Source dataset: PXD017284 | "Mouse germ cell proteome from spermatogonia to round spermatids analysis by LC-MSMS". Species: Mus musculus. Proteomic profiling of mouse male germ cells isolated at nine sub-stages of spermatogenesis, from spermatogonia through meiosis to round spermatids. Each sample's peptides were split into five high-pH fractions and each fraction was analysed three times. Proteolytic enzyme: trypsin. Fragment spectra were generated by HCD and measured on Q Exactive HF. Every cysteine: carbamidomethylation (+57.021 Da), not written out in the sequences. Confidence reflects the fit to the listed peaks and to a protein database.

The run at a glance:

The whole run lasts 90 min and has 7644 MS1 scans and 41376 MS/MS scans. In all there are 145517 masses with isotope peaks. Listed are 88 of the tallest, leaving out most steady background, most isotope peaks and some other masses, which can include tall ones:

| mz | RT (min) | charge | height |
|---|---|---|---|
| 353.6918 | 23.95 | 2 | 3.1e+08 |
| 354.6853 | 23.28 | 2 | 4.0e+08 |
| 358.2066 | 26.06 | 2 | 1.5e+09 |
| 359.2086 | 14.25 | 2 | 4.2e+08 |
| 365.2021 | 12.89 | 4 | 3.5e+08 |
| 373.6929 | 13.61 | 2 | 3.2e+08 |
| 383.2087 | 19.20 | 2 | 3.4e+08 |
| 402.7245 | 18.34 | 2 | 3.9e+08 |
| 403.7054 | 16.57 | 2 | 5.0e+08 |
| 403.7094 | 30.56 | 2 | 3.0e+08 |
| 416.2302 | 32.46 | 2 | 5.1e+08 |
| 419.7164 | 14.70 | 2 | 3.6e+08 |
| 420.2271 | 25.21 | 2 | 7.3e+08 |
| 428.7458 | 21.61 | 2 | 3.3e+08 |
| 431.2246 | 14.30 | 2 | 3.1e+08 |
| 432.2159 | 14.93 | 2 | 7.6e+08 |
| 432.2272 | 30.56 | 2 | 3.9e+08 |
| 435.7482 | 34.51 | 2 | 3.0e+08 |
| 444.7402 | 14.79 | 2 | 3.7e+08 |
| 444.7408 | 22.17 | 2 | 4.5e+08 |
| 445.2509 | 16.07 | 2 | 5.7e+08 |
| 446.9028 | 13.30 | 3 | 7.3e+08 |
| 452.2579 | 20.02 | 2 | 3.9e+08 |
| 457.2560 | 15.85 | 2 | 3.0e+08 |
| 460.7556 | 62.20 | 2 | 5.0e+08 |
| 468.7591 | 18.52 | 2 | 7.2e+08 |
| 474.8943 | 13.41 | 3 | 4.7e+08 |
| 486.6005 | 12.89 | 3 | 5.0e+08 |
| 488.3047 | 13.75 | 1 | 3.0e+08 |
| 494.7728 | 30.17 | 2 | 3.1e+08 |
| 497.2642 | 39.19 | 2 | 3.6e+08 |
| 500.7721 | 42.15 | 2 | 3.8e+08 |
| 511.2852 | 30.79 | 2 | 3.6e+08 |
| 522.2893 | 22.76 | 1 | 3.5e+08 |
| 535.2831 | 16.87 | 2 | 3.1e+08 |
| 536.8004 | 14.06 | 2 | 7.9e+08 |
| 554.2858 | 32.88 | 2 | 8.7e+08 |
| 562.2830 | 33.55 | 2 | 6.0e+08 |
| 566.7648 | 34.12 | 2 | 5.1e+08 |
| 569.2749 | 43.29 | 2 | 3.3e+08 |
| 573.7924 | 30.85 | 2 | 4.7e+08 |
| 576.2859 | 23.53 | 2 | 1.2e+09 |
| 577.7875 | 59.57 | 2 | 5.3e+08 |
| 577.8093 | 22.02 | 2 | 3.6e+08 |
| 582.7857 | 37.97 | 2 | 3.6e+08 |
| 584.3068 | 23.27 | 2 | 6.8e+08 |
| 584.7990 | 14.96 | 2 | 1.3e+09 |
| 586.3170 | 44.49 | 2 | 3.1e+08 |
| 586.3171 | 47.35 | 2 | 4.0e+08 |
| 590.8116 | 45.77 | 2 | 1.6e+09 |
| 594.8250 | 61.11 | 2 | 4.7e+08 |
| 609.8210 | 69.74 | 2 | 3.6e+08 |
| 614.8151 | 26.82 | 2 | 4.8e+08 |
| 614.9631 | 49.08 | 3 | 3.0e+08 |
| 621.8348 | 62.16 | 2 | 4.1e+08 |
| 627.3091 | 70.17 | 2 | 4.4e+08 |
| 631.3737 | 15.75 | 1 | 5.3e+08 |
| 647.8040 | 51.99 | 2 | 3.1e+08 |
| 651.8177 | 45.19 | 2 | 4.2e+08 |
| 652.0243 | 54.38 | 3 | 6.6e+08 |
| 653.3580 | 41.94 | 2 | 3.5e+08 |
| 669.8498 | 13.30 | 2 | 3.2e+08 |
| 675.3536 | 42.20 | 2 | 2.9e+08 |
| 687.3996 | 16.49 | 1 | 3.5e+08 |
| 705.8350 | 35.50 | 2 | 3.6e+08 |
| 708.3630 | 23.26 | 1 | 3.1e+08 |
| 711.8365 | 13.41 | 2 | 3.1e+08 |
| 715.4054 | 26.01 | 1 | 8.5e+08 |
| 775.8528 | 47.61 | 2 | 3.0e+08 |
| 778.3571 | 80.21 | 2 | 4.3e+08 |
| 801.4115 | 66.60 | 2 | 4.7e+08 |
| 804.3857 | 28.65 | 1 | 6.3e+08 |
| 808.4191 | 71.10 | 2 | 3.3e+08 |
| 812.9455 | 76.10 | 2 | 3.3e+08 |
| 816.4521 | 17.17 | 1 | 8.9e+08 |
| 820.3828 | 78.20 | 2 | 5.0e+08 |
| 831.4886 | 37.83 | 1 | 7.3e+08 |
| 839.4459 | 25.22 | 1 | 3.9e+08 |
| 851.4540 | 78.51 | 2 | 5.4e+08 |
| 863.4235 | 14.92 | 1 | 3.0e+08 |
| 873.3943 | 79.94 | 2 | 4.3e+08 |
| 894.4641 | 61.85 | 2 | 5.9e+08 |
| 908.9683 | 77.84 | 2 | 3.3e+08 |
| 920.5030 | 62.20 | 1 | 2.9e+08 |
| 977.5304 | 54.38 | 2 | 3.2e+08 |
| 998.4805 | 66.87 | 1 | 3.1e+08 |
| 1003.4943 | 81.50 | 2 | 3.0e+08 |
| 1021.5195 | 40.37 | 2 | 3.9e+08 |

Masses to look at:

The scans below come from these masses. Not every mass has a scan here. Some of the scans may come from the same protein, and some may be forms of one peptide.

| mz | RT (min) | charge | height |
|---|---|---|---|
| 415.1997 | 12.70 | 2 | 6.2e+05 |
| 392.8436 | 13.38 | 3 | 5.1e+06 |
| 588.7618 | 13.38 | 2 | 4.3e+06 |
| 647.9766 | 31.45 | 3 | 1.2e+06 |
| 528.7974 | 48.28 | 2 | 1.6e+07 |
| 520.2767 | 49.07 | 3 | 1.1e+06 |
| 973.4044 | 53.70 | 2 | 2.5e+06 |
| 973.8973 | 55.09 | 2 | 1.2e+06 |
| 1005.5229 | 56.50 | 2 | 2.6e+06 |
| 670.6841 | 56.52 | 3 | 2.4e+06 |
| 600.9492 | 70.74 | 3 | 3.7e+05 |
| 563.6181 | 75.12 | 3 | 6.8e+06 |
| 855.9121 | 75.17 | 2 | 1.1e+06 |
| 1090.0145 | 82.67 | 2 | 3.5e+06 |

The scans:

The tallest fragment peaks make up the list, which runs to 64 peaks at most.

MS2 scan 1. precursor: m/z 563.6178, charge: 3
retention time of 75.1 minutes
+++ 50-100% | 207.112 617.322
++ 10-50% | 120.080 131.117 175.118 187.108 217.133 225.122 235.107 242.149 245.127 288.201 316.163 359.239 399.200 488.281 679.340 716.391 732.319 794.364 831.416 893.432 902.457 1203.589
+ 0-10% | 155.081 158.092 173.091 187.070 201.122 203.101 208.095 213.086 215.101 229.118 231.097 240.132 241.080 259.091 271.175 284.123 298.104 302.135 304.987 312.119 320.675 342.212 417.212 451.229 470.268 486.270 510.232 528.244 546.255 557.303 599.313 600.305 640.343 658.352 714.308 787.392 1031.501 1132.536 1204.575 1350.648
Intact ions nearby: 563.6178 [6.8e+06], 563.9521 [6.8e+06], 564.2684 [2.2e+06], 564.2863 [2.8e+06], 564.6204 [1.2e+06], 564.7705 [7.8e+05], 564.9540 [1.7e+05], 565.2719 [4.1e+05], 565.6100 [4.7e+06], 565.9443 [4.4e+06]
Identified fragments: 175.118 = y1 +R, 288.201 = y2 +L, 359.239 = y3 +A, 488.281 = y4 +E, 617.322 = y5 +E, 716.391 = y6 +V, 831.416 = y7 +D, 902.457 = y8 +A, 1031.501 = y9 +E, 1132.536 = y10 +T, 1203.589 = y11 +A, 1350.648 = y12 +F, 242.149 = b2 +LQ, 486.270 = b4 +PF, 557.303 = b5 +A, 658.352 = b6 +T, 787.392 = b7 +E, 158.092 = y1-NH3, 271.175 = y2-NH3, 342.212 = y3-NH3, 470.268 = y4-H2O, 599.313 = y5-H2O, 225.122 = b2-NH3, 640.343 = b6-H2O, 155.081 = internal AT-H2O, 173.091 = internal AT, 187.070 = internal AD, 187.108 = internal DV-CO, 201.122 = internal VE-CO, 203.101 = internal TE-CO, 213.086 = internal TE-H2O, 215.101 = internal DV, 217.133 = internal PF-CO, 229.118 = internal VE, 231.097 = internal TE, 241.080 = internal EE-H2O, 245.127 = internal PF, 259.091 = internal EE, 284.123 = internal ATE-H2O, 302.135 = internal ATE, 316.163 = internal PFA, 417.212 = internal PFAT, 546.255 = internal PFATE, 120.080 = Imm-F
Putative peptide: LQPFATEADVEEALR (prob. 99%)
From: DNA replication licensing factor MCM5 (Mcm5, P49718)

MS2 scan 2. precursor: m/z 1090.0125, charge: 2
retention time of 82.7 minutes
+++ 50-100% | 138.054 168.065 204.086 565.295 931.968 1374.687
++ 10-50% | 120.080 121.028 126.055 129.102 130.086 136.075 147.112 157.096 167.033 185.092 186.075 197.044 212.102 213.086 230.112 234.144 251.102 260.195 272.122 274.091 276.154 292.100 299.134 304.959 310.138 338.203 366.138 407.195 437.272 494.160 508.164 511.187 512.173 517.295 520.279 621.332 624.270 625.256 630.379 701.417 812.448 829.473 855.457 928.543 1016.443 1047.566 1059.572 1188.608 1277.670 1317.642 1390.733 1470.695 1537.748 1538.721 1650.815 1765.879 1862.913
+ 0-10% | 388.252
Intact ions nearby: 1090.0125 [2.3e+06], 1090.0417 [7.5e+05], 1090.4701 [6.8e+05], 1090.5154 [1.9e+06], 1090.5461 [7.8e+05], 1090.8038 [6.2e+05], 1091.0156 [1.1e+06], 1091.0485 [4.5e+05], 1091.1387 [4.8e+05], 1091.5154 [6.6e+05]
Identified fragments: 147.112 = y1 +K, 260.195 = y2 +L, 388.252 = y3 +Q, 517.295 = y4 +E, 630.379 = y5 +L, 701.417 = y6 +A, 829.473 = y7 +Q, 928.543 = y8 +V, 1059.572 = y9 +M, 1188.608 = y10 +E, 1374.687 = y12 +GE, 1537.748 = y13 +Y, 1650.815 = y14 +L, 129.102 = y1-H2O, 130.086 = y1-NH3, 812.448 = y7-NH3, 511.187 = b6-H2O, 512.173 = b6-NH3, 624.270 = b7-H2O, 625.256 = b7-NH3, 136.075 = Imm-Y
Putative peptide: EGGGNNLYGEEMVQALEQLK (prob. 99%)
From: Glutathione synthetase (Gss, P51855)

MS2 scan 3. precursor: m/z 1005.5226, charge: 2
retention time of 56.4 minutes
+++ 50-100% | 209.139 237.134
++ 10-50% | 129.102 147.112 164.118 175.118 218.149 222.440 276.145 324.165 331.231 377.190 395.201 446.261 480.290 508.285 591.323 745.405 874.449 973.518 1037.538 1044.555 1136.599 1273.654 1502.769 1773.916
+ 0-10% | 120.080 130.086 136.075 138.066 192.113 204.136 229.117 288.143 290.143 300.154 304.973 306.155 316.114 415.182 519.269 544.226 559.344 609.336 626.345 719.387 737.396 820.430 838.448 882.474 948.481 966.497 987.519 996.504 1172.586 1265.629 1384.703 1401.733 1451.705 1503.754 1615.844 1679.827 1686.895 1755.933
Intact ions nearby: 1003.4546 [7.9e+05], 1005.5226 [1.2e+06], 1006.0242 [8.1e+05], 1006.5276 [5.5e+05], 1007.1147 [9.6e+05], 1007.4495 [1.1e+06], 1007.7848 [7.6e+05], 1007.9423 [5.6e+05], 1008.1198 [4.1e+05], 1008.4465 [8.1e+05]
Identified fragments: 147.112 = y1 +K, 218.149 = y2 +A, 331.231 = y3 +L, 446.261 = y4 +D, 559.344 = y5 +I, 745.405 = y7 +GE, 874.449 = y8 +E, 973.518 = y9 +V, 1044.555 = y10 +A, 1273.654 = y12 +TQ, 1401.733 = y13 +Q, 1502.769 = y14 +T, 1615.844 = y15 +L, 1686.895 = y16 +A, 1773.916 = y17 +S, 237.134 = b2 +HV, 324.165 = b3 +S, 395.201 = b4 +A, 508.285 = b5 +L, 609.336 = b6 +T, 737.396 = b7 +Q, 838.448 = b8 +T, 966.497 = b9 +Q, 1037.538 = b10 +A, 519.269 = b10^2+, 1136.599 = b11 +V, 1265.629 = b12 +E, 1451.705 = b14 +GE, 1679.827 = b16 +ID, 129.102 = y1-H2O, 130.086 = y1-NH3, 1384.703 = y13-NH3, 1755.933 = y17-H2O, 306.155 = b3-H2O, 377.190 = b4-H2O, 591.323 = b6-H2O, 719.387 = b7-H2O, 820.430 = b8-H2O, 948.481 = b9-H2O, 209.139 = a2, 480.290 = a5, 996.504 = parent-H2O^2+, 229.117 = internal VE, 300.154 = internal AVE, 316.114 = internal EGE, 415.182 = internal VEGE
Putative peptide: HVSALTQTQAVEGEIDLAK (prob. 99%)
From: DNA replication licensing factor MCM5 (Mcm5, P49718)

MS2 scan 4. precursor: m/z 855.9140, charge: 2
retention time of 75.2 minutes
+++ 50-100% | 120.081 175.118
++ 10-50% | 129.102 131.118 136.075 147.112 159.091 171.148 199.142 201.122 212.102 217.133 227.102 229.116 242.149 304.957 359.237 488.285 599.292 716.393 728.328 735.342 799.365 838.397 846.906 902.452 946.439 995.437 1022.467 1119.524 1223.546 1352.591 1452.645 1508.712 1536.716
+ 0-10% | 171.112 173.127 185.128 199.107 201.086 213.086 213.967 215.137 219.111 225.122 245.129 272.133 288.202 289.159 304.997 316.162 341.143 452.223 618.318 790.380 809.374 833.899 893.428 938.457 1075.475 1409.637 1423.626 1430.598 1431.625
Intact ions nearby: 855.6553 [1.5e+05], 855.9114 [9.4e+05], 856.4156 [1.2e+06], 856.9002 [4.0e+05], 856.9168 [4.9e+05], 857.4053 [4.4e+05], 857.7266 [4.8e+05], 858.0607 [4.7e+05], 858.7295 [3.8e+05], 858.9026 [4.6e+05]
Against scan 1, this peptide measures about 21.98 Da heavier. Shared peaks include scan 1's b2, y1, y2, y3, y6 and y8. Shifted by that mass: that scan's b7 to 809.374.
Identified fragments: 175.118 = y1 +R, 288.202 = y2 +L, 359.237 = y3 +A, 716.393 = y6 +VEE, 902.452 = y8 +AD, 735.342 = y13^2+, 799.365 = y14^2+ +Q, 242.149 = b2 +LQ, 809.374 = b7, 995.437 = b9 +AD, 1223.546 = b11 +VE, 1352.591 = b12 +E, 1423.626 = b13 +A, 1536.716 = b14 +L, 1452.645 = y13-NH3, 225.122 = b2-NH3, 1508.712 = a14, 846.906 = parent-H2O^2+, 185.128 = internal AL, 201.086 = internal EA, 201.122 = internal VE-CO, 217.133 = internal PF-CO, 219.111 = internal FA, 229.116 = internal VE, 245.129 = internal PF, 316.162 = internal PFA, 120.081 = Imm-F
Putative peptide: LQPFATEADVEEALR with a sodium ion in place of a proton (+21.982 Da) (unlocalised) (prob. 90%)
From: DNA replication licensing factor MCM5 (Mcm5, P49718)

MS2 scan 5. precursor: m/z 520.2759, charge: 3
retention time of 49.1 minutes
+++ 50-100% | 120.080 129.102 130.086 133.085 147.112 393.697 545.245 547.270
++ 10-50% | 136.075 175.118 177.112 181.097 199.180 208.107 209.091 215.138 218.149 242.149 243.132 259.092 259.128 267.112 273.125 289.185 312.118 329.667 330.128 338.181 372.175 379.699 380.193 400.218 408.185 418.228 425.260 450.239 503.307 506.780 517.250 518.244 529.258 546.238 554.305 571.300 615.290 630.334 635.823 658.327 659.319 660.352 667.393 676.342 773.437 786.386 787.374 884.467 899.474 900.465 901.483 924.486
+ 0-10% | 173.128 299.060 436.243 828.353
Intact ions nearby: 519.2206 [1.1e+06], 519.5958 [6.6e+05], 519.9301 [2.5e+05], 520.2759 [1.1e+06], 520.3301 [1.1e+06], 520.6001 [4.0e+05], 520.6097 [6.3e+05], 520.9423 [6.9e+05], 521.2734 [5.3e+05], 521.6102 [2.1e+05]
Identified fragments: 147.112 = y1 +K, 218.149 = y2 +A, 289.185 = y3 +A, 418.228 = y4 +E, 547.270 = y5 +E, 660.352 = y6 +L, 773.437 = y7 +L, 408.185 = b4, 545.245 = b5 +H, 273.125 = b5^2+, 658.327 = b6 +L, 329.667 = b6^2+, 786.386 = b7 +Q, 393.697 = b7^2+, 899.474 = b8 +L, 450.239 = b8^2+, 506.780 = b9^2+ +L, 571.300 = b10^2+ +E, 635.823 = b11^2+ +E, 129.102 = y1-H2O, 130.086 = y1-NH3, 400.218 = y4-H2O, 529.258 = y5-H2O, 884.467 = y8-NH3, 208.107 = b2-H2O, 209.091 = b2-NH3, 380.193 = a4, 517.250 = a5, 630.334 = a6, 215.138 = internal LE-CO, 242.149 = internal LQ, 243.132 = internal LE, 259.092 = internal EE, 312.118 = internal EEA-H2O, 330.128 = internal EEA, 372.175 = internal LEE
Putative peptide: QPAE[Dehydrated]HLQLLEEAAK (prob. 80%) or something else (prob. 20%)
From: DNA replication licensing factor MCM5 (Mcm5, P49718), if the peptide is right

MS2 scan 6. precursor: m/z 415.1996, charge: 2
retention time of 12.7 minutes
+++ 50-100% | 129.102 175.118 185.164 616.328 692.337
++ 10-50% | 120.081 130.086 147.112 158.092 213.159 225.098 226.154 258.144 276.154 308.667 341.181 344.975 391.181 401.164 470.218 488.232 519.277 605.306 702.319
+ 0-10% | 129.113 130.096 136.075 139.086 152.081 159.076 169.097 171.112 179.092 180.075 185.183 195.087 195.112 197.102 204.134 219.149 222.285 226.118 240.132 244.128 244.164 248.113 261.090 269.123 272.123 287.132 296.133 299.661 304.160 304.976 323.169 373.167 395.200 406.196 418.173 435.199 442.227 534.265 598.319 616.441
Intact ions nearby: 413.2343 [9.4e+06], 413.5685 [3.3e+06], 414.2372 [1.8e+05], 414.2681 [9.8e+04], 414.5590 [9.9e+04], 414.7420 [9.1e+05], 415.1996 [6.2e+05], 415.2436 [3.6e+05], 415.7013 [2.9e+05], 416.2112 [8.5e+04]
Identified fragments: 175.118 = y1 +R, 304.160 = y2 +E, 435.199 = y3 +M, 534.265 = y4 +V, 605.306 = y5 +A, 692.337 = y6 +S, 225.098 = b2 +HS, 296.133 = b3 +A, 395.200 = b4 +V, 158.092 = y1-NH3, 287.132 = y2-NH3, 418.173 = y3-NH3, 197.102 = a2, 406.196 = parent-H2O^2+, 240.132 = internal SAV-H2O, 258.144 = internal SAV, 129.113 = Imm-R
Putative peptide: HSAVMER (prob. 99%)
From: Mastermind-like protein 1 (Maml1, Q6T264)

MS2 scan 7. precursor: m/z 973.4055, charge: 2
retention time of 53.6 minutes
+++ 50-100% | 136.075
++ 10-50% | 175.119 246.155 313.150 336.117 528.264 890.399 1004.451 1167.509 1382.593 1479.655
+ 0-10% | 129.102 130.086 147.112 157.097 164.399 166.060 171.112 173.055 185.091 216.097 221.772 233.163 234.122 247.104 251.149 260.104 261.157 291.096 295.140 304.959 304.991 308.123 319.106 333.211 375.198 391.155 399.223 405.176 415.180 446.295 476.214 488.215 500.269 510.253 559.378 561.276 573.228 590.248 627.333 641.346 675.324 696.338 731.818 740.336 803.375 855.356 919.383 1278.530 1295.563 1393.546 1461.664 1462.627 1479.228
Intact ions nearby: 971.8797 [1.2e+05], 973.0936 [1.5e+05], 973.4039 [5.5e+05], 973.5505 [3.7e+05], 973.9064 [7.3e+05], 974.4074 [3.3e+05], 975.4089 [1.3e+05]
Identified fragments: 175.119 = y1 +R, 246.155 = y2 +A, 375.198 = y3 +E, 561.276 = y4 +W, 675.324 = y5 +N, 803.375 = y6 +Q, 890.399 = y7 +S, 1004.451 = y8 +N, 1167.509 = y9 +Y, 1295.563 = y10 +Q, 1382.593 = y11 +S, 1479.655 = y12 +P, 740.336 = y12^2+, 173.055 = b2 +DG, 336.117 = b3 +Y, 1278.530 = y10-NH3, 1461.664 = y12-H2O, 1462.627 = y12-NH3, 731.818 = y12-NH3^2+, 308.123 = a3, 157.097 = internal PS-CO, 185.091 = internal PS, 216.097 = internal SQ, 295.140 = internal PSQ-H2O, 313.150 = internal PSQ, 476.214 = internal PSQY, 136.075 = Imm-Y
Putative peptide: DGYMPSQYNSQNWEAR (prob. 99%)
From: Glutathione synthetase (Gss, P51855)

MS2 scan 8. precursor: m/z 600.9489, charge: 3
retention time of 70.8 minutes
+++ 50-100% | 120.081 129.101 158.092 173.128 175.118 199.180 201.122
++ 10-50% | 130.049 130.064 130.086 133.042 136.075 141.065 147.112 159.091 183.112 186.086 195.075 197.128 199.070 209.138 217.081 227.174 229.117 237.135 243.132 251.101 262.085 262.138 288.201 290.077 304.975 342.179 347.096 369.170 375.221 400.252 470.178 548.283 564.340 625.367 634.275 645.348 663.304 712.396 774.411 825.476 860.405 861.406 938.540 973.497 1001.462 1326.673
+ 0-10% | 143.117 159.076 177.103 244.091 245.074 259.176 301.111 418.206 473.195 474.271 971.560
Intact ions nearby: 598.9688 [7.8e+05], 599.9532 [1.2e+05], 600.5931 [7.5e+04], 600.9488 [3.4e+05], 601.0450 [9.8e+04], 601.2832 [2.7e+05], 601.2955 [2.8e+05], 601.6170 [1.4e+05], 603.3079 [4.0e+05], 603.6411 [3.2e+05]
Identified fragments: 147.112 = y1 +K, 262.138 = y2 +D, 375.221 = y3 +L, 625.367 = y5 +HL, 712.396 = y6 +S, 825.476 = y7 +L, 1326.673 = y12, 186.086 = b2 +NA, 129.101 = y1-H2O, 130.086 = y1-NH3, 158.092 = a2, 133.042 = Imm-C(cam)
Putative peptide: NACEGDSELLSHLLDK (prob. 99%)
From: Krev interaction trapped protein 1 (Krit1, Q6S5J6)

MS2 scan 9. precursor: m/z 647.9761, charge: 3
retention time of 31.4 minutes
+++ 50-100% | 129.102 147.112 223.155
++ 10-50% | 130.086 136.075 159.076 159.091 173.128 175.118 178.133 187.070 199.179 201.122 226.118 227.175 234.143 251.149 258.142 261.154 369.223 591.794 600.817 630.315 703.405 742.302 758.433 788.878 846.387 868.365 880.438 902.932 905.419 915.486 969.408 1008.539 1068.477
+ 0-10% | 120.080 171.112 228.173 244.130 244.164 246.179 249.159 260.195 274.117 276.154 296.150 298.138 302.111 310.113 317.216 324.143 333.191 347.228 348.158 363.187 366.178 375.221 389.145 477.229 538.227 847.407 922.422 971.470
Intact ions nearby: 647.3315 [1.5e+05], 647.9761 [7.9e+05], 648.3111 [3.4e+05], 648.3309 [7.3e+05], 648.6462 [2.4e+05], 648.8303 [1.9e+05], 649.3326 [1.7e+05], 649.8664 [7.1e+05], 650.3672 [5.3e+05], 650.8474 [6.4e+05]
Identified fragments: 175.118 = y1 +R, 703.405 = y6, 915.486 = y8 +PD, 600.817 = y10^2+ +ER, 788.878 = y14^2+, 846.387 = y15^2+ +D, 902.932 = y16^2+ +L, 251.149 = b2 +HL, 366.178 = b3 +D, 742.302 = b7, 223.155 = a2
Putative peptide: HLDSSSN[Deamidated]ERPDISSIQR (prob. 90%)
From: Cytosolic purine 5'-nucleotidase (Nt5c2, Q3V1L4)

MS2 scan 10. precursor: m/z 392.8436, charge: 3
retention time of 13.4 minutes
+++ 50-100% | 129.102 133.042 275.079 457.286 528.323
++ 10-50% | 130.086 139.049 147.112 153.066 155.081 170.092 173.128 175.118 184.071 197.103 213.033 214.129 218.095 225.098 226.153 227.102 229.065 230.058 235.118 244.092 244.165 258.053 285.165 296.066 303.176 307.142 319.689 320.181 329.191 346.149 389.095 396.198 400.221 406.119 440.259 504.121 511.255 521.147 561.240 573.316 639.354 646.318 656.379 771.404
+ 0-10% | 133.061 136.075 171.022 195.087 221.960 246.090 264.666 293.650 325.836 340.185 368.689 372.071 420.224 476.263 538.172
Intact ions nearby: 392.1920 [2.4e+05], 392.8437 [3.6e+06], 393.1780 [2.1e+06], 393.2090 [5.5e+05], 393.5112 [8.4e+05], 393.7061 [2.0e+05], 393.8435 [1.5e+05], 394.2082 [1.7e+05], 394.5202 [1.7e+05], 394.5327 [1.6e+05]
Identified fragments: 147.112 = y1 +K, 244.165 = y2 +P, 457.286 = y4 +GR, 528.323 = y5 +A, 264.666 = y5^2+, 656.379 = y6 +Q, 771.404 = y7 +D, 275.079 = b2 +CN, 406.119 = b3 +M, 521.147 = b4 +D, 129.102 = y1-H2O, 130.086 = y1-NH3, 226.153 = y2-H2O, 440.259 = y4-NH3, 639.354 = y6-NH3, 320.181 = y6-NH3^2+, 258.053 = b2-NH3, 389.095 = b3-NH3, 504.121 = b4-NH3, 133.042 = a1, 214.129 = internal GR, 218.095 = internal NM-CO, 244.092 = internal DQ, 246.090 = internal NM, 285.165 = internal AGR
Putative peptide: CNMDQAGRPK (prob. 99%)
From: DNA replication licensing factor MCM5 (Mcm5, P49718)

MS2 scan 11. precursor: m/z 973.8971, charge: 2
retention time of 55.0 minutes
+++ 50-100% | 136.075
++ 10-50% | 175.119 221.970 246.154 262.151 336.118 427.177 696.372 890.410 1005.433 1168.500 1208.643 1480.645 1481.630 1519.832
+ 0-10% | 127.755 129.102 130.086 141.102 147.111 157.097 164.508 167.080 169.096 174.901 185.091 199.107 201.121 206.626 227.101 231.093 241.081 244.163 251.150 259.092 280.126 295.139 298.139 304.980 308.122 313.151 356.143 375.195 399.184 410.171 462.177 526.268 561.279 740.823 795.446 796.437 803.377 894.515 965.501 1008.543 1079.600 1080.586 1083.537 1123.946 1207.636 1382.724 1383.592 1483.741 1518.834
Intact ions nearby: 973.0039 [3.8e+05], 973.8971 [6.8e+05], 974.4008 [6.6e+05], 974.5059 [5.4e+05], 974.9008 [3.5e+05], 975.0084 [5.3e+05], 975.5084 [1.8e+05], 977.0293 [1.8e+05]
Compared with scan 7, the neutral mass is about 0.98 Da heavier. Recurring here: that scan's b3, y1, y2, y3, y4, y6 and y7. Moved by the same mass, divided by the ion's charge: that scan's y8 to 1005.433, y9 to 1168.500, y11 to 1383.592, y12 to 1480.645, y12^2+ to 740.823.
Identified fragments: 175.119 = y1 +R, 246.154 = y2 +A, 375.195 = y3 +E, 561.279 = y4 +W, 803.377 = y6 +QN, 890.410 = y7 +S, 1005.433 = y8 +N[Deamidated], 1168.500 = y9 +Y, 1383.592 = y11 +SQ, 1480.645 = y12 +P, 740.823 = y12^2+, 336.118 = b3 +DGY, 308.122 = a3, 157.097 = internal PS-CO, 167.080 = internal PS-H2O, 185.091 = internal PS, 295.139 = internal PSQ-H2O, 313.151 = internal PSQ, 136.075 = Imm-Y
Putative peptide: DGYMPSQYN[Deamidated]SQNWEAR (prob. 99%)
From: Glutathione synthetase (Gss, P51855)

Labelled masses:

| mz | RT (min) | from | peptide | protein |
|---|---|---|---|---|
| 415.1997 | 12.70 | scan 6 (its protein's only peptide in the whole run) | HSAVMER | Maml1 (rests on one peptide) |
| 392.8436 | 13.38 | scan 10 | CNMDQAGRPK | Mcm5 |
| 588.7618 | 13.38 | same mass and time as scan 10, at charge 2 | CNMDQAGRPK | Mcm5 |
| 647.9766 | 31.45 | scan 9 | HLDSSSN[Deamidated]ERPDISSIQR | Nt5c2 |
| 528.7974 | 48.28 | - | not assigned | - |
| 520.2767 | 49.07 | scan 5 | QPAE[Dehydrated]HLQLLEEAAK (uncertain) | Mcm5, if the peptide is right |
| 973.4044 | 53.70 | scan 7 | DGYMPSQYNSQNWEAR | Gss |
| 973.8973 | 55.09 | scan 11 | DGYMPSQYN[Deamidated]SQNWEAR | Gss |
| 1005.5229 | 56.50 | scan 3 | HVSALTQTQAVEGEIDLAK | Mcm5 |
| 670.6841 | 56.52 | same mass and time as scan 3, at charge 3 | HVSALTQTQAVEGEIDLAK | Mcm5 |
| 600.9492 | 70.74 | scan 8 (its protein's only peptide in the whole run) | NACEGDSELLSHLLDK | Krit1 (rests on one peptide) |
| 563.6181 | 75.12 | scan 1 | LQPFATEADVEEALR | Mcm5 |
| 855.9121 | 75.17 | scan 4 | LQPFATEADVEEALR + a sodium ion in place of a proton (+21.982 Da) (site open) | Mcm5 |
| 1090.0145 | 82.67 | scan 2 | EGGGNNLYGEEMVQALEQLK | Gss |

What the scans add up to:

- Scans 1, 3, 4 and 10: 3 peptides of DNA replication licensing factor MCM5 (Mcm5, P49718). These scans cover residues 197-206, 540-558 and 628-642 of its 734 residues. Scan 5 may belong here too.
- Scans 2, 7 and 11: 2 peptides of Glutathione synthetase (Gss, P51855). These scans cover residues 268-283 and 368-387 of its 474 residues.